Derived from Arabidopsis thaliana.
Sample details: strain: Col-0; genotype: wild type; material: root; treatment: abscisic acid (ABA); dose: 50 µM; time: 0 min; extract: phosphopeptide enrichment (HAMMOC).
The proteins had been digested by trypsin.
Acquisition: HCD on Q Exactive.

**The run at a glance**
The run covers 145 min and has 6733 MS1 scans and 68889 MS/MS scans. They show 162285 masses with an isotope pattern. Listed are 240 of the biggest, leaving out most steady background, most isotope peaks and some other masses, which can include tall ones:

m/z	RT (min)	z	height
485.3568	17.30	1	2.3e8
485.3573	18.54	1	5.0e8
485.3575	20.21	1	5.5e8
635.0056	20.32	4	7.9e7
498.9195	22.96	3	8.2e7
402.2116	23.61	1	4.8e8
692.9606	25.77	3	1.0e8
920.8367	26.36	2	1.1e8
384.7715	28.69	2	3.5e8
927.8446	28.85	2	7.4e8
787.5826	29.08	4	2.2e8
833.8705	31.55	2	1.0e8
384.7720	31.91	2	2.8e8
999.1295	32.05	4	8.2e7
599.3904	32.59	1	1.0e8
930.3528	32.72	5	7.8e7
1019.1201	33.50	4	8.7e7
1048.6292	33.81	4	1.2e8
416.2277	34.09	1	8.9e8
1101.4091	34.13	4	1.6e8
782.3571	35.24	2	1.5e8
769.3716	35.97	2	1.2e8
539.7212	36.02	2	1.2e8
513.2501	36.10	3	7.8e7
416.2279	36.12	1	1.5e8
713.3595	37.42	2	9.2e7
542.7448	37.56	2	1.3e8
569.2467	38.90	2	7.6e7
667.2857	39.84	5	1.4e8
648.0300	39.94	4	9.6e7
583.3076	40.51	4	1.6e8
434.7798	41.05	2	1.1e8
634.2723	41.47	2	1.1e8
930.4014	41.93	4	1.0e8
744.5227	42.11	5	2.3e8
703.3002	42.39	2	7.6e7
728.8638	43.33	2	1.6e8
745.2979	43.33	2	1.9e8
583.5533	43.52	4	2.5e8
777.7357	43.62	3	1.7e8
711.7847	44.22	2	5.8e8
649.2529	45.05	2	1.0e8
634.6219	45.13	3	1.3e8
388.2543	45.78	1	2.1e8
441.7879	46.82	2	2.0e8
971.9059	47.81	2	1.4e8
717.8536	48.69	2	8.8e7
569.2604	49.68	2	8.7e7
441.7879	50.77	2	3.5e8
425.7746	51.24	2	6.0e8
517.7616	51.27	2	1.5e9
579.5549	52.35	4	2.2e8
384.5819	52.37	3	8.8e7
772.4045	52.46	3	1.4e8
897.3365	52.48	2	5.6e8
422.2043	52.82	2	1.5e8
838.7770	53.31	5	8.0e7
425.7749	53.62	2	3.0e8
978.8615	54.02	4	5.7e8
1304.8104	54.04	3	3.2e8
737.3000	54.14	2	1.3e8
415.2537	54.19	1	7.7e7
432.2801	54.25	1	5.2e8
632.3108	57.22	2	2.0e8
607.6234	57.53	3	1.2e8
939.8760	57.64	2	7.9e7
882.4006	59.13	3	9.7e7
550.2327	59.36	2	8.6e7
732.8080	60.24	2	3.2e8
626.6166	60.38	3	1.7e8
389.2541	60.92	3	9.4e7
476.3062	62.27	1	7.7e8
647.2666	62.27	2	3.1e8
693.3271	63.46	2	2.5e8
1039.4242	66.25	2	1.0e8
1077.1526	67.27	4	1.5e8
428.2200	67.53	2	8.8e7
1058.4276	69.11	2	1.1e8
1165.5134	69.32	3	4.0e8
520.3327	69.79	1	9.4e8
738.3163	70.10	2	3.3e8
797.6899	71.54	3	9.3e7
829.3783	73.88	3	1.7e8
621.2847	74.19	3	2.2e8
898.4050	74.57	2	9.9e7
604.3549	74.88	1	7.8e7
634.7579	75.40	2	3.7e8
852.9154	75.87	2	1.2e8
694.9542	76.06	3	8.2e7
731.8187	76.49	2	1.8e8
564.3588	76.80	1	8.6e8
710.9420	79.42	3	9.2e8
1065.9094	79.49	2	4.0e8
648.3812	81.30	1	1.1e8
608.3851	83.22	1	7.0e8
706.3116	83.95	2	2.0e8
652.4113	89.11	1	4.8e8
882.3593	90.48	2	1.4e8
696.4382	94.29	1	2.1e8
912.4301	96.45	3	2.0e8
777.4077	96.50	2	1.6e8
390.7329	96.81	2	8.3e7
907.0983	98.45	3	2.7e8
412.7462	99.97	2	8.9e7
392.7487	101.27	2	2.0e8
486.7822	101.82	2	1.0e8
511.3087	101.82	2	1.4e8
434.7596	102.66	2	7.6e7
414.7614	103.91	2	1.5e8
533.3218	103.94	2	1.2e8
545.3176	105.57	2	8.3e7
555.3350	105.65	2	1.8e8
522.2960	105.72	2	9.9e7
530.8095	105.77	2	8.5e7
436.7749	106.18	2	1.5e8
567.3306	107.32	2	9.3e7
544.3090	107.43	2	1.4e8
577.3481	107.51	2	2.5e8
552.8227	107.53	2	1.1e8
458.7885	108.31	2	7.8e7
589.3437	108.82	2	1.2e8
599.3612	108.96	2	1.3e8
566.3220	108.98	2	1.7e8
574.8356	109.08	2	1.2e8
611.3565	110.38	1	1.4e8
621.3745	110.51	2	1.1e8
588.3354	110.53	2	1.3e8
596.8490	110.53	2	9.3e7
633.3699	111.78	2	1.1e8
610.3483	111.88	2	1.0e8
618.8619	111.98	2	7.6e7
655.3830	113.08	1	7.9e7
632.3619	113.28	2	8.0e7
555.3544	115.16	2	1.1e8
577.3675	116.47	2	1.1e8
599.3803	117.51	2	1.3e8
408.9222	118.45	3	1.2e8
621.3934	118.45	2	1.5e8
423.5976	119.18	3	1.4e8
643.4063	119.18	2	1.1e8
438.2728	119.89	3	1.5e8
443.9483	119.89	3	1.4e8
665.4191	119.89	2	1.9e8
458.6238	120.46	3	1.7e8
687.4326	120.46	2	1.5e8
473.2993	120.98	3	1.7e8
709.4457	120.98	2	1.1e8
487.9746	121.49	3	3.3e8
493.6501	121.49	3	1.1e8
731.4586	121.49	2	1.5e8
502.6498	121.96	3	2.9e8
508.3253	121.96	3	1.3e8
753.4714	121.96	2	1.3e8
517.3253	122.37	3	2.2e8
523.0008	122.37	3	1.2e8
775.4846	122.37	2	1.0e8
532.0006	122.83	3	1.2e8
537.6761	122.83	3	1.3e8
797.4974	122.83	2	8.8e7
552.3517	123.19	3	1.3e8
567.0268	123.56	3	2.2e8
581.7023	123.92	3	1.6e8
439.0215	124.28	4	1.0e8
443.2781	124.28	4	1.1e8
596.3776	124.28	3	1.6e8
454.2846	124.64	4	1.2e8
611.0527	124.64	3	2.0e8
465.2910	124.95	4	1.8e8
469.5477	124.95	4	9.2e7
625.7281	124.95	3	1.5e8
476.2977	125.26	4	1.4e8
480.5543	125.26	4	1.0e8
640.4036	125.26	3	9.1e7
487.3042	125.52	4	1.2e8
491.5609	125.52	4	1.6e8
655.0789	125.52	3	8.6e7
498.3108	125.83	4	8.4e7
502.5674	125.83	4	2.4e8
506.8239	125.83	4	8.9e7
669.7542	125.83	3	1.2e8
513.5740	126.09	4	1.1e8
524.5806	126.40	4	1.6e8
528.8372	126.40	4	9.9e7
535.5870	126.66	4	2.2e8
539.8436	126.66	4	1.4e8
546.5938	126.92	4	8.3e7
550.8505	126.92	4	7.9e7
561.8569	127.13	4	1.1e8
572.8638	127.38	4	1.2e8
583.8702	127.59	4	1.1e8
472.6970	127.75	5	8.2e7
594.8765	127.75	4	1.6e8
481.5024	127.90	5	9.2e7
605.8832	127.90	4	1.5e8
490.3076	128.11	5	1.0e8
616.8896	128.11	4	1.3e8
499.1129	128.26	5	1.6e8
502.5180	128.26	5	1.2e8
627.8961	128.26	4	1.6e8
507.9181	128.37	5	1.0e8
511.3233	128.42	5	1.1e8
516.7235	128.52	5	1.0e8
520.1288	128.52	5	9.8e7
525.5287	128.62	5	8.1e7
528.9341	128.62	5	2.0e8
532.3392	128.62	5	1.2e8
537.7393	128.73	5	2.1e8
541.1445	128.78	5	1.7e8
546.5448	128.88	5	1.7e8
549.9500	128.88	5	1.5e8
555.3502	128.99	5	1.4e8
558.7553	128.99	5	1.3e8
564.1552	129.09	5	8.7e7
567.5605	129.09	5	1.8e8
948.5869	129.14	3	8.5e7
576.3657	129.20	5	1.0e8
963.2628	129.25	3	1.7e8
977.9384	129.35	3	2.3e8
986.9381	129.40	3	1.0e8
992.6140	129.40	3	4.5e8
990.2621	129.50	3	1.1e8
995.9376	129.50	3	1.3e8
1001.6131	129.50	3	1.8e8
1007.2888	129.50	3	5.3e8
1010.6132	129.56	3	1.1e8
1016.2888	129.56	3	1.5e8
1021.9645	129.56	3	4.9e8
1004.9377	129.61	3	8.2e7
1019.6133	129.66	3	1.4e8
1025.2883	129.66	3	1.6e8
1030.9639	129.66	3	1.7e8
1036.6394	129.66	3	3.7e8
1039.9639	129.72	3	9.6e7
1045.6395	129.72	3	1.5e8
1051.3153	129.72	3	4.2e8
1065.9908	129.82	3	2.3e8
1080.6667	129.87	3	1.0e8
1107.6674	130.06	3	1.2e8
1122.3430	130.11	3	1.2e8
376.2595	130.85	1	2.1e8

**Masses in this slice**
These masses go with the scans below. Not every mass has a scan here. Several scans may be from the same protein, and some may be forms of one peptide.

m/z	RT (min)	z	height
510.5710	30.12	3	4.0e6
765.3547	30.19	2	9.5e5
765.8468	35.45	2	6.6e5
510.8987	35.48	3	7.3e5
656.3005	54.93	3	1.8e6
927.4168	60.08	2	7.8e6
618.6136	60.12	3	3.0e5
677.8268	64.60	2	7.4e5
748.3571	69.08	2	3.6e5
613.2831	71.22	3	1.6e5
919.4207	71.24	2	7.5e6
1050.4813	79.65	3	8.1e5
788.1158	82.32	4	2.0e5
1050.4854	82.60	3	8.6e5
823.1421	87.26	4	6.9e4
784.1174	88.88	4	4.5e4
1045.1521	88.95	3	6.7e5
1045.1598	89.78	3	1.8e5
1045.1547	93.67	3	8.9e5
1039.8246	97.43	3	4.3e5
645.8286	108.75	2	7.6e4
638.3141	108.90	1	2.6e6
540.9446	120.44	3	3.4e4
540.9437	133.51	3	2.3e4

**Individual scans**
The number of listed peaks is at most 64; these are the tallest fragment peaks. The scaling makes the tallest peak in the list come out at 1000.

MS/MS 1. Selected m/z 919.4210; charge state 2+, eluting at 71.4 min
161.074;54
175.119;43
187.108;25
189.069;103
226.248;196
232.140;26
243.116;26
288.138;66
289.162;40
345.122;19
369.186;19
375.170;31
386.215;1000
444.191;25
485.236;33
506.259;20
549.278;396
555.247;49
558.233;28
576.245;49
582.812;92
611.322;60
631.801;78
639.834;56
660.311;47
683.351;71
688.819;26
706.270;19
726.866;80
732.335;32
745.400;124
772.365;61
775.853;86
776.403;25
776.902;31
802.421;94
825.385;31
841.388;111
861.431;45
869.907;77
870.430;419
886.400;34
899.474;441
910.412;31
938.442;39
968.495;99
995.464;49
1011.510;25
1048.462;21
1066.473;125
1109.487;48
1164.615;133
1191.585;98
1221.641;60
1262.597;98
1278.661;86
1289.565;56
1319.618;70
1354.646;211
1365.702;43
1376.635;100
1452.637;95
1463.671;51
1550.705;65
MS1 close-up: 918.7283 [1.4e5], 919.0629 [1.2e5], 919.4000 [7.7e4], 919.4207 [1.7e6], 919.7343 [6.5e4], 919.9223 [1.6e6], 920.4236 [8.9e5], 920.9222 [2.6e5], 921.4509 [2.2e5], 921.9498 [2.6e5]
Interpreted peaks:
175.119,y1
232.140,y2
289.162,y3
386.215,y4
549.278,y5
745.400,y7
802.421,y8
899.474,y9
1066.473,y10
1262.597,y12
631.801,y12++
1319.618,y13
660.311,y13++
1376.635,y14
688.819,y14++
1463.671,y15
732.335,y15++
1550.705,y16
775.853,y16++
825.385,y17++
189.069,b2
288.138,b3
375.170,b4
576.245,b7
772.365,b9
1289.565,b14
369.186,y4-NH3
968.495,y10-H3PO4
1048.462,y10-H2O
1164.615,y12-H3PO4
582.812,y12-H3PO4++
1221.641,y13-H3PO4
611.322,y13-H3PO4++
1278.661,y14-H3PO4
639.834,y14-H3PO4++
1365.702,y15-H3PO4
683.351,y15-H3PO4++
726.866,y16-H3PO4++
776.403,y17-H3PO4++
444.191,b5-H2O
558.233,b7-H2O
841.388,b10-H3PO4
938.442,b11-H3PO4
995.464,b12-H3PO4
1191.585,b14-H3PO4
1354.646,b15-H3PO4
161.074,a2
870.430,prec-H3PO4++
910.412,prec-H2O++
187.108,internal VS
776.902,y17-H3PO4++ isotope
Ranked matches:
1. GMVSSGGPVS[Phospho]PGPVYPGGR: very high, 99%
Source protein: Eukaryotic translation initiation factor isoform 4G-1 (EIF(ISO)4G1, Q93ZT6)

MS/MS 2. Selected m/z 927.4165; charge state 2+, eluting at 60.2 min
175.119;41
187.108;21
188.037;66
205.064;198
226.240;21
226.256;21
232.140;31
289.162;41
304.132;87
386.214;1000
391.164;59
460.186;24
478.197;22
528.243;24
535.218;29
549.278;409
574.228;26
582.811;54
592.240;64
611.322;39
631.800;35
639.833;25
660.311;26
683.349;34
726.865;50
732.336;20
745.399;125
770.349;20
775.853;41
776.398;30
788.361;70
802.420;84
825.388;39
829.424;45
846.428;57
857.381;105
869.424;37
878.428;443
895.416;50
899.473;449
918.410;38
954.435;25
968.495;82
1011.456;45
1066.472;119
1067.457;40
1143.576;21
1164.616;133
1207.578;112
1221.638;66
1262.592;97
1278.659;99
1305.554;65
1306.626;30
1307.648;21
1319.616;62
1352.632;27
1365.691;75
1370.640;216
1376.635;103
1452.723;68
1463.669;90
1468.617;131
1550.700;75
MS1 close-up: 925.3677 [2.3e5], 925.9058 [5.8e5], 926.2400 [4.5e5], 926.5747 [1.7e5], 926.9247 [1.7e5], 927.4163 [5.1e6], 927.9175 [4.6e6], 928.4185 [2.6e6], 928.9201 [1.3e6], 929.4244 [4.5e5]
Relative to scan 1, the neutral mass is about 15.99 Da heavier. The peaks in common include that scan's y13, y13++, y14, y15, y15++, y16, y16++ and y17++. Moved by the same mass: scan 1's b2 to 205.064, b3 to 304.132, b4 to 391.164, b7 to 592.240, b9 to 788.361.
Interpreted peaks:
175.119,y1
232.140,y2
289.162,y3
386.214,y4
549.278,y5
745.399,y7
802.420,y8
899.473,y9
1066.472,y10
1262.592,y12
631.800,y12++
1319.616,y13
660.311,y13++
1376.635,y14
1463.669,y15
732.336,y15++
1550.700,y16
775.853,y16++
825.388,y17++
205.064,b2
304.132,b3
391.164,b4
478.197,b5
535.218,b6
592.240,b7
788.361,b9
1305.554,b14
1468.617,b15
968.495,y10-H3PO4
1164.616,y12-H3PO4
582.811,y12-H3PO4++
1221.638,y13-H3PO4
611.322,y13-H3PO4++
1278.659,y14-H3PO4
639.833,y14-H3PO4++
1365.691,y15-H3PO4
683.349,y15-H3PO4++
1452.723,y16-H3PO4
726.865,y16-H3PO4++
776.398,y17-H3PO4++
460.186,b5-H2O
528.243,b7-CH4SO
574.228,b7-H2O
770.349,b9-H2O
857.381,b10-H3PO4
954.435,b11-H3PO4
1011.456,b12-H3PO4
1207.578,b14-H3PO4
1370.640,b15-H3PO4
878.428,prec-H3PO4++
895.416,prec-CH4SO++
918.410,prec-H2O++
187.108,internal VS
Ranked matches:
1. GM[Oxidation]VSSGGPVS[Phospho]PGPVYPGGR: very high, 99%
Source protein: Eukaryotic translation initiation factor isoform 4G-1 (EIF(ISO)4G1, Q93ZT6)

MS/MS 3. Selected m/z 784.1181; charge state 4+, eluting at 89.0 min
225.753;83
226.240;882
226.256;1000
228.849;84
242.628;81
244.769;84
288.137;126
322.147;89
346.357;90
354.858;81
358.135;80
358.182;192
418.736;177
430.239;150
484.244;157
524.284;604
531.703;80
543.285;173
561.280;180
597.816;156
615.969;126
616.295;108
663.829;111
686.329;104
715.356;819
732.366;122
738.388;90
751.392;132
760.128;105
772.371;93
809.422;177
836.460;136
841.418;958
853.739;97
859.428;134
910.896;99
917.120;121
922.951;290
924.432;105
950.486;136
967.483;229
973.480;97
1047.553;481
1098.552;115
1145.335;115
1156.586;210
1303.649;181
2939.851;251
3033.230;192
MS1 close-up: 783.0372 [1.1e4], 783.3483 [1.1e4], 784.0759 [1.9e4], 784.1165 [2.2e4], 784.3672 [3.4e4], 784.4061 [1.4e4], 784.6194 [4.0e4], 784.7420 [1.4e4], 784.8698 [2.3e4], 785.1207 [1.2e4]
Interpreted peaks:
430.239,y4
561.280,y5
715.356,y7
358.182,y7++
841.418,y18++
922.951,y19++
732.366,y23+++
288.137,b3
772.371,b9
809.422,y18-CH4SO++
Ranked matches:
1. GMVSSGGPVS[Phospho]PGPVYPGGRPGAGGLM[Oxidation]PGMPGTR: high, 85%
Source protein: Eukaryotic translation initiation factor isoform 4G-1 (EIF(ISO)4G1, Q93ZT6)

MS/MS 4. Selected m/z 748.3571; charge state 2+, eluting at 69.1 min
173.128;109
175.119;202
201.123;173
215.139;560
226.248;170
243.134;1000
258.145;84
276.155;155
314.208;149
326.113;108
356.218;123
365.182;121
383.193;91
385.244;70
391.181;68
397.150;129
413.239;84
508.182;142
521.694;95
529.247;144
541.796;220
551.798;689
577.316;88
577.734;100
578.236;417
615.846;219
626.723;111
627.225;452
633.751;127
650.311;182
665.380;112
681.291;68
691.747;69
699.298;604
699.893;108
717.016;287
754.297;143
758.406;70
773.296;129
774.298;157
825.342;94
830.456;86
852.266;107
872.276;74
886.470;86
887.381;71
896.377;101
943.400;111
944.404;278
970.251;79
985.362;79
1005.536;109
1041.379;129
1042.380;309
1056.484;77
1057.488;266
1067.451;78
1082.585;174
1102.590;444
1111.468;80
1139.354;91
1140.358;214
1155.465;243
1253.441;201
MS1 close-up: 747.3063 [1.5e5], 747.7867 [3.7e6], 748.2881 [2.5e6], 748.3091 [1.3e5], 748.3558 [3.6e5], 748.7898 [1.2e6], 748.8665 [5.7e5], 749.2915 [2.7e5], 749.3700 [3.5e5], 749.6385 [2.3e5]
Interpreted peaks:
175.119,y1
326.113,y2
397.150,y3
754.297,y6
825.342,y7
896.377,y8
1111.468,y10
201.123,b2
314.208,b3
385.244,b4
508.182,y4-H2O
173.128,a2
Ranked matches:
1. SLLASQAADIEAC[Trioxidation]R: low, 40%
Source protein: Eukaryotic translation initiation factor isoform 4G-1 (EIF(ISO)4G1, Q93ZT6), if the peptide is right

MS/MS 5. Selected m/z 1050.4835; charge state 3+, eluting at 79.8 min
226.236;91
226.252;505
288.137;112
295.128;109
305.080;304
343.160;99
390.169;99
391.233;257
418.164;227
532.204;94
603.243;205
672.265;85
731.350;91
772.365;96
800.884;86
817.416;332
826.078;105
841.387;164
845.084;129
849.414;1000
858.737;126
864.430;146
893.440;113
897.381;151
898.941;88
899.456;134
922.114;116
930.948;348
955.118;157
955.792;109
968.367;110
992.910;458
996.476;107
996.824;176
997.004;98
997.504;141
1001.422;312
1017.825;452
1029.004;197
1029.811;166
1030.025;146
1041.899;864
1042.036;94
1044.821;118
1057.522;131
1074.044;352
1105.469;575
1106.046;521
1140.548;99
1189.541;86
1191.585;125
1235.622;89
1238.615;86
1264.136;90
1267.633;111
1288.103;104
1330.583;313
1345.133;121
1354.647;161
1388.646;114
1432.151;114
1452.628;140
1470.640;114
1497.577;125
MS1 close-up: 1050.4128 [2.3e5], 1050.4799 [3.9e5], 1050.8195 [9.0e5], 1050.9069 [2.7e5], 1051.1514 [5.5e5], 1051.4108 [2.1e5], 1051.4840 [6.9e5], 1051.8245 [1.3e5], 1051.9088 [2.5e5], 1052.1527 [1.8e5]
Compared with scan 3, the neutral mass is about 15.99 Da heavier. Recurring here: scan 3's b3 and b9. Moved by the same mass, divided by the ion's charge: scan 3's y7 to 731.350, y18++ to 849.414, y19++ to 930.948.
Interpreted peaks:
731.350,y7
800.884,y17++
849.414,y18++
930.948,y19++
1029.004,y21++
1057.522,y22++
1106.046,y23++
1189.541,y24++
288.137,b3
772.365,b9
1452.628,b15
817.416,y18-CH4SO++
898.941,y19-CH4SO++
997.004,y21-CH4SO++
1074.044,y23-CH4SO++
1140.548,y24-H3PO4++
1238.615,y26-H3PO4++
841.387,b10-H3PO4
1191.585,b14-H3PO4
1354.647,b15-H3PO4
1388.646,b31-H3PO4++
1017.825,prec-H3PO4+++
1044.821,prec-NH3+++
997.504,y21-CH4SO++ isotope
Ranked matches:
1. GMVSSGGPVS[Phospho]PGPVYPGGRPGAGGLM[Oxidation]PGM[Oxidation]PGTR: high, 90%
Source protein: Eukaryotic translation initiation factor isoform 4G-1 (EIF(ISO)4G1, Q93ZT6)

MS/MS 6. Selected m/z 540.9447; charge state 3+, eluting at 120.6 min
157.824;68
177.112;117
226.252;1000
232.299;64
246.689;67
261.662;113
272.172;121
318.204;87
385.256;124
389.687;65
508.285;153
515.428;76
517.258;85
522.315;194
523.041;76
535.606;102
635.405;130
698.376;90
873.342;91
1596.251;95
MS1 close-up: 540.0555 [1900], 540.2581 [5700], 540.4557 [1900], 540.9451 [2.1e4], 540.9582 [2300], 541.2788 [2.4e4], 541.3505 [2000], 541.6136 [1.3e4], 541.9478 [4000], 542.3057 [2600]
Interpreted peaks:
272.172,y2
385.256,y3
522.315,y4
261.662,y4++
635.405,y5
318.204,y5++
873.342,b7
508.285,prec-H3PO4+++
Ranked matches:
1. KDSFS[Phospho]DLLLHLPR: low, 55%
2. KDS[Phospho]FSDLLLHLPR: very low, 35%
Source protein: TRF2/HOY1 PH-like domain-containing protein (AXX17_At4g35270, A0A178V6Z0)

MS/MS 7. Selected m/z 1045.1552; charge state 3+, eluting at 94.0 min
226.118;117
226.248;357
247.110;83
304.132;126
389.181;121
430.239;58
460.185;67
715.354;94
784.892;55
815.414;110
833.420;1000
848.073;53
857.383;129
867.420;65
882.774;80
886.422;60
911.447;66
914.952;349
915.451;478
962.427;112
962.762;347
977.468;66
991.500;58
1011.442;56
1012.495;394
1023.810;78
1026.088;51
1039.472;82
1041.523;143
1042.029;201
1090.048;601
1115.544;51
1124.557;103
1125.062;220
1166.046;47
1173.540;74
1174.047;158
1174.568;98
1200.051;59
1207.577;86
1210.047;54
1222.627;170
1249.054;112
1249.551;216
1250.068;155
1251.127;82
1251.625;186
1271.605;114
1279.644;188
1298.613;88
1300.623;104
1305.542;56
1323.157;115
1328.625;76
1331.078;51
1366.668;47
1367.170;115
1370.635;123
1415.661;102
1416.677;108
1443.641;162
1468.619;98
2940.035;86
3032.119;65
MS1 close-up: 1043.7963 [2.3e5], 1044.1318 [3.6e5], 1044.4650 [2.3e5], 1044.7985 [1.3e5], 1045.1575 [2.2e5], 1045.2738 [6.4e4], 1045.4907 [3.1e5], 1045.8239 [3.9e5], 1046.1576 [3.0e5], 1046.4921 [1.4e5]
Compared with scan 2, the neutral mass is about 1279.63 Da heavier. Recurring here: that scan's b3, b14 and b15. Moved by the same mass, divided by the ion's charge: scan 2's y12++ to 1271.605 (y26++ here), y16++ to 1415.661 (y30++ here).
Interpreted peaks:
430.239,y4
715.354,y7
784.892,y17++
833.420,y18++
914.952,y19++
1041.523,y22++
1090.048,y23++
1173.540,y24++
1271.605,y26++
1328.625,y28++
1415.661,y30++
304.132,b3
1305.542,b14
1468.619,b15
1210.047,b26++
1124.557,y24-H3PO4++
1222.627,y26-H3PO4++
1251.127,y27-H3PO4++
1279.644,y28-H3PO4++
1323.157,y29-H3PO4++
1366.668,y30-H3PO4++
460.185,b5-H2O
857.383,b10-H3PO4
1207.577,b14-H3PO4
1370.635,b15-H3PO4
1250.068,b27-NH3++
1012.495,prec-H3PO4+++
1039.472,prec-NH3+++
226.118,internal PGA
247.110,internal M[Oxidation]V
915.451,y19++ isotope
1042.029,y22++ isotope
1125.062,y24-H3PO4++ isotope
1174.047,y24++ isotope
1251.625,y27-H3PO4++ isotope
1367.170,y30-H3PO4++ isotope
Ranked matches:
1. GM[Oxidation]VSSGGPVS[Phospho]PGPVYPGGRPGAGGLMPGMPGTR: high, 90%
Source protein: Eukaryotic translation initiation factor isoform 4G-1 (EIF(ISO)4G1, Q93ZT6)

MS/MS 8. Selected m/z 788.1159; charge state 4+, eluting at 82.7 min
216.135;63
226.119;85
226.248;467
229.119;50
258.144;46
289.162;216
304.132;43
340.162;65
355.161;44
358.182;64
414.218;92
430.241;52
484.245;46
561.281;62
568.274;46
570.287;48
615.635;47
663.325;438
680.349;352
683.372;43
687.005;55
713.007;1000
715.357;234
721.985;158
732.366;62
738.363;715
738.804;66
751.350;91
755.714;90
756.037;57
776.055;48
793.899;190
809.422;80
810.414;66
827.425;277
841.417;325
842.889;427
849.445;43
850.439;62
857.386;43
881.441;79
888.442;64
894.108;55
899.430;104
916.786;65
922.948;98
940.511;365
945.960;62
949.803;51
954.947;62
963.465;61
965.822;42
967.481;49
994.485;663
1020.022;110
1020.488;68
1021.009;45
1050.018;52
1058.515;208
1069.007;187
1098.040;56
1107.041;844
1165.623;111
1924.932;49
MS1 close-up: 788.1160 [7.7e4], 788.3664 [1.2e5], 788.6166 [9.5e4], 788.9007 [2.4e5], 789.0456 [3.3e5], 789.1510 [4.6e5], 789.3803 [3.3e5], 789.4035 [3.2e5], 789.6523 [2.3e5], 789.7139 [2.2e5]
Against scan 7, the neutral mass is about 15.99 Da heavier. Recurring here: that scan's b3, y4 and y7. Moved by the same mass, divided by the ion's charge: that scan's y18++ to 841.417, y19++ to 922.948, y23++ to 1098.040.
Interpreted peaks:
430.241,y4
561.281,y5
715.357,y7
358.182,y7++
841.417,y18++
922.948,y19++
615.635,y19+++
1021.009,y21++
1098.040,y23++
732.366,y23+++
304.132,b3
809.422,y18-CH4SO++
857.386,b10-H3PO4
Ranked matches:
1. GM[Oxidation]VSSGGPVS[Phospho]PGPVYPGGRPGAGGLM[Oxidation]PGMPGTR: low, 60%
2. GM[Oxidation]VS[Phospho]SGGPVSPGPVYPGGRPGAGGLM[Oxidation]PGMPGTR: very low, 15%
3. GM[Oxidation]VSS[Phospho]GGPVSPGPVYPGGRPGAGGLM[Oxidation]PGMPGTR: very low, 15%
Source protein: Eukaryotic translation initiation factor isoform 4G-1 (EIF(ISO)4G1, Q93ZT6)
Probable co-eluting peptide: SGISKPEQIPGAPESYFHDRPIITQNNR [z=4] - b3 258.144, y2 289.162, b8 827.425, b9 940.511, b12 1165.623

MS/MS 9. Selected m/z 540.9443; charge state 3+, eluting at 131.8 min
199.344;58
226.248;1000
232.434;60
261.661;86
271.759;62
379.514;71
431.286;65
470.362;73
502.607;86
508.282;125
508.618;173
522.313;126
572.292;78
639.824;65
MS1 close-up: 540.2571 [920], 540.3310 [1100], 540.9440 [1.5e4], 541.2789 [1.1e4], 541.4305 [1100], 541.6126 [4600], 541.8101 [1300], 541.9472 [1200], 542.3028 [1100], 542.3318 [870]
Interpreted peaks:
522.313,y4
261.661,y4++
431.286,y7++
572.292,y9++
508.282,prec-H3PO4+++
508.618,prec-H3PO4+++ isotope
Ranked matches:
1. KDSFS[Phospho]DLLLHLPR: low, 50%
2. KDS[Phospho]FSDLLLHLPR: low, 40%
Source protein: TRF2/HOY1 PH-like domain-containing protein (AXX17_At4g35270, A0A178V6Z0)

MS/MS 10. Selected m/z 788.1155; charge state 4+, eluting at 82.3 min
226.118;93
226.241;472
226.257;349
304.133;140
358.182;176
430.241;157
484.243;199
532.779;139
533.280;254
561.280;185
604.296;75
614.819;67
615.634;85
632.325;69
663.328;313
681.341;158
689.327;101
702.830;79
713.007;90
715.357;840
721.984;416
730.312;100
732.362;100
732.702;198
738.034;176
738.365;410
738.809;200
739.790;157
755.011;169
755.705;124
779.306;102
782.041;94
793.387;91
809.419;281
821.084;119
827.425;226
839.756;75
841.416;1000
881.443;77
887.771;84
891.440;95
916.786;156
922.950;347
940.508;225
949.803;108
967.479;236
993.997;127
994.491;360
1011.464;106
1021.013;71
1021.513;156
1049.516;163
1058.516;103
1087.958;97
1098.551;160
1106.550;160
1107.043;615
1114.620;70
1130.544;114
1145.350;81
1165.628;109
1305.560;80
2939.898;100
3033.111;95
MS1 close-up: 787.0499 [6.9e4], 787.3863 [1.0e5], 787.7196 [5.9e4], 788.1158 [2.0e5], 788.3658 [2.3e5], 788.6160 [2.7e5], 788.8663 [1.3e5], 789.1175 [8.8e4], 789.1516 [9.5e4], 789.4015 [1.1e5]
Compared with scan 7, the neutral mass is about 15.99 Da heavier. Shared peaks include that scan's b3, b14, y4 and y7. Moved by the same mass, divided by the ion's charge: scan 7's y18++ to 841.416, y19++ to 922.950, y22++ to 1049.516.
Interpreted peaks:
430.241,y4
561.280,y5
715.357,y7
358.182,y7++
841.416,y18++
922.950,y19++
615.634,y19+++
1021.013,y21++
1049.516,y22++
732.362,y23+++
304.133,b3
1305.560,b14
809.419,y18-CH4SO++
1011.464,b12-H3PO4
226.118,internal PGA
732.702,y23+++ isotope
1021.513,y21++ isotope
Ranked matches:
1. GM[Oxidation]VSSGGPVS[Phospho]PGPVYPGGRPGAGGLM[Oxidation]PGMPGTR: moderate, 65%
2. GM[Oxidation]VSS[Phospho]GGPVSPGPVYPGGRPGAGGLM[Oxidation]PGMPGTR: very low, 10%
3. GM[Oxidation]VS[Phospho]SGGPVSPGPVYPGGRPGAGGLM[Oxidation]PGMPGTR: very low, 10%
Source protein: Eukaryotic translation initiation factor isoform 4G-1 (EIF(ISO)4G1, Q93ZT6)

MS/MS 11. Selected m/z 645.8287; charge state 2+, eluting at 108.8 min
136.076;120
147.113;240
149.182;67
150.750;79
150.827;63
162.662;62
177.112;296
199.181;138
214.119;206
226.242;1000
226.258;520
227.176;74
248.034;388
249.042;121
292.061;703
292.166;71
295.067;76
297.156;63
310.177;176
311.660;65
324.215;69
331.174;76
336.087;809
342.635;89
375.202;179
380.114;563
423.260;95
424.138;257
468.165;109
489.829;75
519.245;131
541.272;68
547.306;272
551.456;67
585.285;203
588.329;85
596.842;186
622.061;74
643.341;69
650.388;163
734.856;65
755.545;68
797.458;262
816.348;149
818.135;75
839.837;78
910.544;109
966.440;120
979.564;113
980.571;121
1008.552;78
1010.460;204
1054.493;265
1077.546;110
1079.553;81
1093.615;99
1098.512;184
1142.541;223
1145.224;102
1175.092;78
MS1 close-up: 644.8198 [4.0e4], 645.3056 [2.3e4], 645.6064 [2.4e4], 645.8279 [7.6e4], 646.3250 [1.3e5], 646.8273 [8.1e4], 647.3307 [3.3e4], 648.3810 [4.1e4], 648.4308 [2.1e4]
Interpreted peaks:
147.113,y1
310.177,y2
423.260,y3
650.388,y5
797.458,y6
910.544,y7
1077.546,y8
214.119,b2
292.166,y2-H2O
979.564,y8-H3PO4
1093.615,y9-H3PO4
547.306,y9-H3PO4++
596.842,prec-H3PO4++
136.076,imm(Y)
980.571,y8-H3PO4 isotope
Ranked matches:
1. VNS[Phospho]LFNLLYK: very high, 99%
Source protein: TRF2/HOY1 PH-like domain-containing protein (AXX17_At4g35270, A0A178V6Z0)

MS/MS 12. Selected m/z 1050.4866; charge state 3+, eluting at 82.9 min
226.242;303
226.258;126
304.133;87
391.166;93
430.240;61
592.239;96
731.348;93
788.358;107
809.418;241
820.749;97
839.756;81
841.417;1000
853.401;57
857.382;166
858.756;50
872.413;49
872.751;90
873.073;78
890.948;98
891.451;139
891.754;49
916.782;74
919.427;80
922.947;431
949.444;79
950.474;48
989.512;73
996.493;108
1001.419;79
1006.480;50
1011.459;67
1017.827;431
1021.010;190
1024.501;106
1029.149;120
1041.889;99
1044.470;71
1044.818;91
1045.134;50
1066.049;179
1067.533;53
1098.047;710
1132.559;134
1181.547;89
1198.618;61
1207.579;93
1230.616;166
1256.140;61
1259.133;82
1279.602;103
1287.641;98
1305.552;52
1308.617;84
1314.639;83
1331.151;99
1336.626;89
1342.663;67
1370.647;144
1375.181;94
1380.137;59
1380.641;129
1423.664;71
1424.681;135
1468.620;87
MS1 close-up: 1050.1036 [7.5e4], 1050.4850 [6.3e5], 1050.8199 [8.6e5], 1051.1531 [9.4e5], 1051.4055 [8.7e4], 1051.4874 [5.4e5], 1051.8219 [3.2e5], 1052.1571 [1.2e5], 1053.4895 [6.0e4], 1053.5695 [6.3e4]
Compared with scan 7, this peptide measures about 15.99 Da heavier. The peaks in common include that scan's b3, b14, b15 and y4. Moved by the same mass, divided by the ion's charge: scan 7's y7 to 731.348, y18++ to 841.417, y19++ to 922.947, y23++ to 1098.047, y24++ to 1181.547.
Interpreted peaks:
430.240,y4
731.348,y7
1314.639,y14
841.417,y18++
922.947,y19++
1021.010,y21++
1098.047,y23++
1181.547,y24++
1279.602,y26++
1336.626,y28++
1380.137,y29++
1423.664,y30++
949.444,y30+++
304.133,b3
391.166,b4
592.239,b7
788.358,b9
1305.552,b14
1468.620,b15
809.418,y18-CH4SO++
890.948,y19-CH4SO++
1066.049,y23-CH4SO++
1132.559,y24-H3PO4++
1230.616,y26-H3PO4++
1259.133,y27-H3PO4++
1287.641,y28-H3PO4++
1331.151,y29-H3PO4++
857.382,b10-H3PO4
1011.459,b12-H3PO4
1207.579,b14-H3PO4
1370.647,b15-H3PO4
1017.827,prec-H3PO4+++
1029.149,prec-CH4SO+++
1044.470,prec-H2O+++
1044.818,prec-NH3+++
891.451,y19-CH4SO++ isotope
1380.641,y29++ isotope
Ranked matches:
1. GM[Oxidation]VSSGGPVS[Phospho]PGPVYPGGRPGAGGLMPGM[Oxidation]PGTR: moderate, 80%
2. GM[Oxidation]VSSGGPVS[Phospho]PGPVYPGGRPGAGGLM[Oxidation]PGMPGTR: very low, 5%
Source protein: Eukaryotic translation initiation factor isoform 4G-1 (EIF(ISO)4G1, Q93ZT6)

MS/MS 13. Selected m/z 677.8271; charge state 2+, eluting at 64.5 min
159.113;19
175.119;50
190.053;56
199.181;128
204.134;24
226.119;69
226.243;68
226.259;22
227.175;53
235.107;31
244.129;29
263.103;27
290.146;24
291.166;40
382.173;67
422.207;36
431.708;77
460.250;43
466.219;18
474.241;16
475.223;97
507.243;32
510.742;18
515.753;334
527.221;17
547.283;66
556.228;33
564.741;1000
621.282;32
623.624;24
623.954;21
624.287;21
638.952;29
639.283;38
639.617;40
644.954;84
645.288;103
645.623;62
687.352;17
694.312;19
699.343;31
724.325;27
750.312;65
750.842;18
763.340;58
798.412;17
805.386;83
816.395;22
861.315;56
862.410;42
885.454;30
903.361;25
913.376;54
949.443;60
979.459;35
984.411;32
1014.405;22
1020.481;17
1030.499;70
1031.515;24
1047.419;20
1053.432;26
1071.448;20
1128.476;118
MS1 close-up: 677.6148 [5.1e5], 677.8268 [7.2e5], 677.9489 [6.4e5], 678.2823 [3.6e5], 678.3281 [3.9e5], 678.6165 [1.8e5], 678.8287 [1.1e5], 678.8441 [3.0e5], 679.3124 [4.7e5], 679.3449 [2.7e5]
Interpreted peaks:
204.134,y2
291.166,y3
422.207,y4
903.361,y9
1128.476,y11
564.741,y11++
621.282,y12++
227.175,b2
763.340,b7
805.386,y9-H3PO4
1014.405,y10-NH3
1030.499,y11-H3PO4
515.753,y11-H3PO4++
556.228,y11-NH3++
199.181,a2
226.119,internal PQ
Ranked matches:
1. LLPQGS[Phospho]SGIMSGK: low, 55%
2. LLPQGSS[Phospho]GIMSGK: low, 45%
Source protein: Eukaryotic translation initiation factor isoform 4G-1 (EIF(ISO)4G1, Q93ZT6)

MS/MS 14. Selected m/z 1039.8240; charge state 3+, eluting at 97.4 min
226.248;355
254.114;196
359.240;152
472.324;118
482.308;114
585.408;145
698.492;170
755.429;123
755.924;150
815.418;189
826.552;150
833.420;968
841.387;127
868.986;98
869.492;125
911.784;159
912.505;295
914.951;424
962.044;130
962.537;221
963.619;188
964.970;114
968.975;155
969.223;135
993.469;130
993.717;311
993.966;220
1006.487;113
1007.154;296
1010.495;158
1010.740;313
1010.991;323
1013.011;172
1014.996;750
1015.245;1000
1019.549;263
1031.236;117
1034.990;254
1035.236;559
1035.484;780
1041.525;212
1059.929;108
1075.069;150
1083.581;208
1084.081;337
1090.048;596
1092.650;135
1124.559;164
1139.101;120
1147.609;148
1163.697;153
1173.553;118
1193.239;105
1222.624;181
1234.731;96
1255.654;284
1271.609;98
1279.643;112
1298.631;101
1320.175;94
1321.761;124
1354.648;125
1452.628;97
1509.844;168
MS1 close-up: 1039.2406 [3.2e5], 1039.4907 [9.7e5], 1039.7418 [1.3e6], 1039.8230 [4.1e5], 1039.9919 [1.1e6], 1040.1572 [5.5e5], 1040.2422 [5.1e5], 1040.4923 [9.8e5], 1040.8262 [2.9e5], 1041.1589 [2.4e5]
Compared with scan 7, the neutral mass is about 15.99 Da lighter. Recurring here: that scan's y18++, y19++, y22++, y23++, y24++ and y26++. Shifted by that mass: that scan's b15 to 1452.628.
Interpreted peaks:
1298.631,y14
833.420,y18++
914.951,y19++
1013.011,y21++
1041.525,y22++
1090.048,y23++
1173.553,y24++
1271.609,y26++
1452.628,b15
1124.559,y24-H3PO4++
1222.624,y26-H3PO4++
1279.643,y28-H3PO4++
841.387,b10-H3PO4
1354.648,b15-H3PO4
1007.154,prec-H3PO4+++
Ranked matches:
1. GMVSSGGPVS[Phospho]PGPVYPGGRPGAGGLMPGMPGTR: high, 90%
Source protein: Eukaryotic translation initiation factor isoform 4G-1 (EIF(ISO)4G1, Q93ZT6)

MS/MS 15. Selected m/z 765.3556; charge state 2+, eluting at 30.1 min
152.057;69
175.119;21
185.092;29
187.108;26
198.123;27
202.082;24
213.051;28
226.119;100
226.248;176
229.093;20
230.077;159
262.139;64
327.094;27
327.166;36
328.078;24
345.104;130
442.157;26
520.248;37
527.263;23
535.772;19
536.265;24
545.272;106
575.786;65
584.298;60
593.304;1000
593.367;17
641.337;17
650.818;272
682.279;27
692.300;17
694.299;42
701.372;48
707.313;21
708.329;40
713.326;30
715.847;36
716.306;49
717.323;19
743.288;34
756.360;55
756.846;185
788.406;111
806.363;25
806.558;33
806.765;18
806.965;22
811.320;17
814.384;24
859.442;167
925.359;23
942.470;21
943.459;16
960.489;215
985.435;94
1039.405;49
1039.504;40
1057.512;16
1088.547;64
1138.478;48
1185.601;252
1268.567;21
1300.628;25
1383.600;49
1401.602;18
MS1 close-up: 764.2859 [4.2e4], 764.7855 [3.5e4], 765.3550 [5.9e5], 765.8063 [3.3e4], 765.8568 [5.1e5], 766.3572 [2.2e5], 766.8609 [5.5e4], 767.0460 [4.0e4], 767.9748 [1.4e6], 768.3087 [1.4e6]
Interpreted peaks:
262.139,y2
545.272,y4
701.372,y5
788.406,y6
859.442,y7
960.489,y8
1088.547,y9
1185.601,y10
593.304,y10++
1300.628,y11
650.818,y11++
708.329,y12++
230.077,b2
345.104,b3
442.157,b4
985.435,b9
1268.567,b11
1383.600,b12
692.300,b12++
527.263,y4-H2O
942.470,y8-H2O
943.459,y8-NH3
535.772,y9-H2O++
536.265,y9-NH3++
584.298,y10-H2O++
213.051,b2-NH3
327.094,b3-H2O
328.078,b3-NH3
811.320,b8-H2O
202.082,a2
756.846,prec-NH3++
198.123,internal PQ-CO
226.119,internal PQ
327.166,internal PQT
641.337,internal PQTASR
Ranked matches:
1. NDDPQTASRPWDK: very high, 99%
Source protein: 3-oxoacyl-[acyl-carrier-protein] synthase I, chloroplastic (KAS1, P52410)

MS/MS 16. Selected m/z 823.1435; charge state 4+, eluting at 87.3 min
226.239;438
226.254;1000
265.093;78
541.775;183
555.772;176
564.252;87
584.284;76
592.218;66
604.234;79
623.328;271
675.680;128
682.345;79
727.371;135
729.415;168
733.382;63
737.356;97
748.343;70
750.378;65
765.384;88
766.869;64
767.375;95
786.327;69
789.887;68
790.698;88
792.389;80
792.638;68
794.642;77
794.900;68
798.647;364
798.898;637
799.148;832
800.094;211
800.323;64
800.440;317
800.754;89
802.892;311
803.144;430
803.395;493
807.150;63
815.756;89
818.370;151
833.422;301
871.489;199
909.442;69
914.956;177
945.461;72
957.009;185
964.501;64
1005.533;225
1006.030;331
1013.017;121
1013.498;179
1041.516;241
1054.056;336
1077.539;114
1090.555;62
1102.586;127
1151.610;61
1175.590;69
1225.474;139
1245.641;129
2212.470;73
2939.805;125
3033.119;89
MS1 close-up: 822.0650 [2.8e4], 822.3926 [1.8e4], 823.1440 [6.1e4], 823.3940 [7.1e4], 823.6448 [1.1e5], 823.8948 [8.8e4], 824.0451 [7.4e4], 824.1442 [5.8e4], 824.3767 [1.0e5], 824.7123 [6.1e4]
Compared with scan 14, this peptide measures about 172.09 Da heavier. The peaks in common include that scan's y18++, y19++ and y21++.
Interpreted peaks:
833.422,y18++
914.956,y19++
1013.017,y21++
675.680,y21+++
748.343,b8
555.772,b12-H3PO4++
584.284,b13-H3PO4++
682.345,b15-H3PO4++
798.647,prec-H3PO4++++
807.150,prec-CH4SO++++
798.898,prec-H3PO4++++ isotope
799.148,prec-H3PO4++++ 2nd isotope
Ranked matches:
1. RGM[Oxidation]VSSGGPVS[Phospho]PGPVYPGGRPGAGGLMPGMPGTR: low, 60%
Source protein: Eukaryotic translation initiation factor isoform 4G-1 (EIF(ISO)4G1, Q93ZT6), if the peptide is right

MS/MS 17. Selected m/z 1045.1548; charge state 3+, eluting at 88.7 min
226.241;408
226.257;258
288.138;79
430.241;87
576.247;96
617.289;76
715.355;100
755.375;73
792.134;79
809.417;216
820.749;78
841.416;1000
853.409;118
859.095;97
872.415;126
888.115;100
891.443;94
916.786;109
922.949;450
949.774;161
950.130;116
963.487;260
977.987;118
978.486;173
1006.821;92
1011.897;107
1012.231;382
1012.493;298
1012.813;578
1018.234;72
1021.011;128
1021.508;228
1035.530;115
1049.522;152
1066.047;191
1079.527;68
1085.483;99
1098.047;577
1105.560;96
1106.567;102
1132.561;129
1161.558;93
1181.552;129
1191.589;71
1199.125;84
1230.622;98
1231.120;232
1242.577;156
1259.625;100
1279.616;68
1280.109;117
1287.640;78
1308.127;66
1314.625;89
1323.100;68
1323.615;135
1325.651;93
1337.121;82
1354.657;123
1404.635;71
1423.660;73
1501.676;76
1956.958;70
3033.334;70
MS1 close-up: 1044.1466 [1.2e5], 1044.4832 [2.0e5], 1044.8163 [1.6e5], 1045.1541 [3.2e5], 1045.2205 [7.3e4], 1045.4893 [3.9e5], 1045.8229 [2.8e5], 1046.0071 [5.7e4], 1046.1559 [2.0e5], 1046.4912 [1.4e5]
The same neutral mass as scan 3, at another charge and at about the same time. Shared peaks include scan 3's b3, y4, y7, y18++ and y19++.
Interpreted peaks:
430.241,y4
715.355,y7
1314.625,y14
841.416,y18++
922.949,y19++
1021.011,y21++
1049.522,y22++
1098.047,y23++
1181.552,y24++
1279.616,y26++
1308.127,y27++
1423.660,y30++
288.138,b3
576.247,b7
755.375,y16-H2O++
809.417,y18-CH4SO++
963.487,y20-H2O++
1066.047,y23-CH4SO++
1132.561,y24-H3PO4++
1230.622,y26-H3PO4++
1287.640,y28-H3PO4++
1191.589,b14-H3PO4
1354.657,b15-H3PO4
1012.493,prec-H3PO4+++
1021.508,y21++ isotope
1231.120,y26-H3PO4++ isotope
1280.109,y26++ isotope
Ranked matches:
1. GMVSSGGPVS[Phospho]PGPVYPGGRPGAGGLM[Oxidation]PGMPGTR: high, 85%
Source protein: Eukaryotic translation initiation factor isoform 4G-1 (EIF(ISO)4G1, Q93ZT6)

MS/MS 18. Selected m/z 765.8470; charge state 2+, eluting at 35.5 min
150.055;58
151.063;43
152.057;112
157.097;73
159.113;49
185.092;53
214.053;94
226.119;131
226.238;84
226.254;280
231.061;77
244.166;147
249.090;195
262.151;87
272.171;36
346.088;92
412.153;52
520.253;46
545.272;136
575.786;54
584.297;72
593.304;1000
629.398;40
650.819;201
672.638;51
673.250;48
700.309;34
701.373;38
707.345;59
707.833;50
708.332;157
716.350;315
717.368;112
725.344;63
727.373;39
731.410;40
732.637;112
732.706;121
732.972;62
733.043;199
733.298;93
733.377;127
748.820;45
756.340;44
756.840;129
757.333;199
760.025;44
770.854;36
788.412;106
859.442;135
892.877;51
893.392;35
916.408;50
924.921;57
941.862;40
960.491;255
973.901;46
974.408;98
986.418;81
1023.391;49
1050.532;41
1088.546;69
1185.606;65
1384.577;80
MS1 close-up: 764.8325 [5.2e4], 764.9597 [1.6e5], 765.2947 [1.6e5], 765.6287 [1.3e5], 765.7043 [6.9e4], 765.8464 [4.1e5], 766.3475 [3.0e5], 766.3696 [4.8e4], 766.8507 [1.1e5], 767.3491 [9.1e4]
Compared with scan 15, this peptide measures about 0.98 Da heavier. Recurring here: that scan's y6, y7, y8, y9, y10, y10++, y11++ and y12++. Moved by the same mass: that scan's b2 to 231.061, b3 to 346.088, b9 to 986.418, b12 to 1384.577.
Interpreted peaks:
545.272,y4
701.373,y5
788.412,y6
859.442,y7
960.491,y8
1088.546,y9
1185.606,y10
593.304,y10++
650.819,y11++
708.332,y12++
231.061,b2
346.088,b3
986.418,b9
1384.577,b12
584.297,y10-H2O++
756.840,prec-H2O++
757.333,prec-NH3++
226.119,internal PQ
Ranked matches:
1. N[Deamidated]DDPQTASRPWDK: very high, 99%
Source protein: 3-oxoacyl-[acyl-carrier-protein] synthase I, chloroplastic (KAS1, P52410)

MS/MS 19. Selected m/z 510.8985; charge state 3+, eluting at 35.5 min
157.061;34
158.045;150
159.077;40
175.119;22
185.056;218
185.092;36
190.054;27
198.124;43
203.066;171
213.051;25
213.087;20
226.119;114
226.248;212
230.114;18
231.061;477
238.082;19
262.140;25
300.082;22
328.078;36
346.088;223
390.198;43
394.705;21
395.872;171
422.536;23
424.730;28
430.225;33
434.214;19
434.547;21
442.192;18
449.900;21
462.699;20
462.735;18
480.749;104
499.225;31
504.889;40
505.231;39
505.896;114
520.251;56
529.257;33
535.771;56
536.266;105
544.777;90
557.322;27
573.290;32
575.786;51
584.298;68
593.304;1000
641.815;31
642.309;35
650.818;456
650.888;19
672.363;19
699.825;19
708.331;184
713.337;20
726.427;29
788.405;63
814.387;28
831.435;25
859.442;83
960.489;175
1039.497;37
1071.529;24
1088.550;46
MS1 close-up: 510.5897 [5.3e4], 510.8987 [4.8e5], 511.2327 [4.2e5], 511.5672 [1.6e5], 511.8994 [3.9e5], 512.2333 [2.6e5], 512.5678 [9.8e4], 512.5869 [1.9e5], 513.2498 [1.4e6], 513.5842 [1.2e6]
Same neutral mass as scan 18, at another charge and at about the same time. Shared peaks include that scan's b3, y6, y7, y8, y9, y10++, y11++ and y12++.
Interpreted peaks:
262.140,y2
788.405,y6
394.705,y6++
859.442,y7
430.225,y7++
960.489,y8
480.749,y8++
1088.550,y9
544.777,y9++
593.304,y10++
395.872,y10+++
650.818,y11++
434.214,y11+++
708.331,y12++
231.061,b2
346.088,b3
1071.529,y9-NH3
535.771,y9-H2O++
536.266,y9-NH3++
584.298,y10-H2O++
641.815,y11-H2O++
642.309,y11-NH3++
699.825,y12-NH3++
213.051,b2-H2O
328.078,b3-H2O
203.066,a2
159.077,internal AS
185.092,internal DP-CO
198.124,internal PQ-CO
213.087,internal DP
226.119,internal PQ
230.114,internal QT
442.192,internal DPQT
434.547,y11+++ isotope
Ranked matches:
1. N[Deamidated]DDPQTASRPWDK: very high, 99%
Source protein: 3-oxoacyl-[acyl-carrier-protein] synthase I, chloroplastic (KAS1, P52410)

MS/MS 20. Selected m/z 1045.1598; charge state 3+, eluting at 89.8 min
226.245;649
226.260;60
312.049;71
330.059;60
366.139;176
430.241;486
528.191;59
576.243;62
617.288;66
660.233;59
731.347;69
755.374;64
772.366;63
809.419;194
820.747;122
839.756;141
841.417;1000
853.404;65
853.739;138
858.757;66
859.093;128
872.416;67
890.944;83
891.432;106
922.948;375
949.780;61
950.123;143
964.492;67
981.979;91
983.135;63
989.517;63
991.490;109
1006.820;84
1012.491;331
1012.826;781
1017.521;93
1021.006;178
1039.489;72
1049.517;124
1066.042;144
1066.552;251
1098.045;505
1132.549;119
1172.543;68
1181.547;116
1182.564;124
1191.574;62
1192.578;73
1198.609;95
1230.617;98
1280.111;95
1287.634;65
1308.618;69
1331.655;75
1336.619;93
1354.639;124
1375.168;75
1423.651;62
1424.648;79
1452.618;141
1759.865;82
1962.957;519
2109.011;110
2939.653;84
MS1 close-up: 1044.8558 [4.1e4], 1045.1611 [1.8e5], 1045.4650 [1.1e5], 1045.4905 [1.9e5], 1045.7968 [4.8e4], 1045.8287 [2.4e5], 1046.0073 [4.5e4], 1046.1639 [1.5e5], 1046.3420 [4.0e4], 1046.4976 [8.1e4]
Same neutral mass as scan 3, at another charge. A modification may sit on another residue here, which would move the fragments between the two sites. Recurring here: scan 3's b9, y4, y18++ and y19++.
Interpreted peaks:
430.241,y4
731.347,y7
841.417,y18++
922.948,y19++
1021.006,y21++
1049.517,y22++
1098.045,y23++
1181.547,y24++
1336.619,y28++
1423.651,y30++
576.243,b7
772.366,b9
1452.618,b15
755.374,y16-H2O++
809.419,y18-CH4SO++
890.944,y19-CH4SO++
1017.521,y22-CH4SO++
1066.042,y23-CH4SO++
1132.549,y24-H3PO4++
1172.543,y24-H2O++
1230.617,y26-H3PO4++
1287.634,y28-H3PO4++
1191.574,b14-H3PO4
1354.639,b15-H3PO4
1012.491,prec-H3PO4+++
1012.826,prec-H3PO4+++ isotope
1066.552,y23-CH4SO++ isotope
1192.578,b14-H3PO4 isotope
Ranked matches:
1. GMVSSGGPVS[Phospho]PGPVYPGGRPGAGGLMPGM[Oxidation]PGTR: high, 85%
2. GMVSSGGPVS[Phospho]PGPVYPGGRPGAGGLM[Oxidation]PGMPGTR: very low, 5%
Source protein: Eukaryotic translation initiation factor isoform 4G-1 (EIF(ISO)4G1, Q93ZT6)

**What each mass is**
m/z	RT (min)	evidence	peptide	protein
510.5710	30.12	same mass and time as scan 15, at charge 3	NDDPQTASRPWDK	KAS1
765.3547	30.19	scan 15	NDDPQTASRPWDK	KAS1
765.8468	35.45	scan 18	N[Deamidated]DDPQTASRPWDK	KAS1
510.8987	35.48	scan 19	N[Deamidated]DDPQTASRPWDK	KAS1
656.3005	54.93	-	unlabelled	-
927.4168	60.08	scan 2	GM[Oxidation]VSSGGPVS[Phospho]PGPVYPGGR	EIF(ISO)4G1
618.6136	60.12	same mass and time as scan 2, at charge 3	GM[Oxidation]VSSGGPVS[Phospho]PGPVYPGGR	EIF(ISO)4G1
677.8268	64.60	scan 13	LLPQGS[Phospho]SGIMSGK (site uncertain)	EIF(ISO)4G1
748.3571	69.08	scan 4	SLLASQAADIEAC[Trioxidation]R (only a guess)	EIF(ISO)4G1, if the peptide is right
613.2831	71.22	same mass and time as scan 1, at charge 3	GMVSSGGPVS[Phospho]PGPVYPGGR	EIF(ISO)4G1
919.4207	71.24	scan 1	GMVSSGGPVS[Phospho]PGPVYPGGR	EIF(ISO)4G1
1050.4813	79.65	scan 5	GMVSSGGPVS[Phospho]PGPVYPGGRPGAGGLM[Oxidation]PGM[Oxidation]PGTR	EIF(ISO)4G1
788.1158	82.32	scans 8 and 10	GM[Oxidation]VSSGGPVS[Phospho]PGPVYPGGRPGAGGLM[Oxidation]PGMPGTR (site uncertain)	EIF(ISO)4G1
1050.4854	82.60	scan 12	GM[Oxidation]VSSGGPVS[Phospho]PGPVYPGGRPGAGGLMPGM[Oxidation]PGTR (site uncertain)	EIF(ISO)4G1
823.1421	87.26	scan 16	RGM[Oxidation]VSSGGPVS[Phospho]PGPVYPGGRPGAGGLMPGMPGTR (uncertain)	EIF(ISO)4G1, if the peptide is right
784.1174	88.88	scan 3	GMVSSGGPVS[Phospho]PGPVYPGGRPGAGGLM[Oxidation]PGMPGTR	EIF(ISO)4G1
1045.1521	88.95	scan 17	GMVSSGGPVS[Phospho]PGPVYPGGRPGAGGLM[Oxidation]PGMPGTR	EIF(ISO)4G1
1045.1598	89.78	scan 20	GMVSSGGPVS[Phospho]PGPVYPGGRPGAGGLMPGM[Oxidation]PGTR (site uncertain)	EIF(ISO)4G1
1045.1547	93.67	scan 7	GM[Oxidation]VSSGGPVS[Phospho]PGPVYPGGRPGAGGLMPGMPGTR	EIF(ISO)4G1
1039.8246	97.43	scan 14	GMVSSGGPVS[Phospho]PGPVYPGGRPGAGGLMPGMPGTR	EIF(ISO)4G1
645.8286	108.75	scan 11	VNS[Phospho]LFNLLYK	TRF2/HOY1 PH-like domain-containing protein (A0A178V6Z0)
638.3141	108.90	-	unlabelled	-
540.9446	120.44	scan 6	KDSFS[Phospho]DLLLHLPR (site uncertain)	TRF2/HOY1 PH-like domain-containing protein (A0A178V6Z0)
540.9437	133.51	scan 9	KDSFS[Phospho]DLLLHLPR (site uncertain)	TRF2/HOY1 PH-like domain-containing protein (A0A178V6Z0)

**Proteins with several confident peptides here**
- Scans 1, 2, 3, 5, 7, 8, 10, 12, 13, 14, 17 and 20: 3 peptides of Eukaryotic translation initiation factor isoform 4G-1 (EIF(ISO)4G1, Q93ZT6). These scans cover residues 478-510 and 555-567 of its 780 residues. Scans 4 and 16 may belong here too.
- Scans 6, 9 and 11: 2 peptides of TRF2/HOY1 PH-like domain-containing protein (AXX17_At4g35270, A0A178V6Z0). These scans cover residues 493-502 and 561-573 of its 594 residues.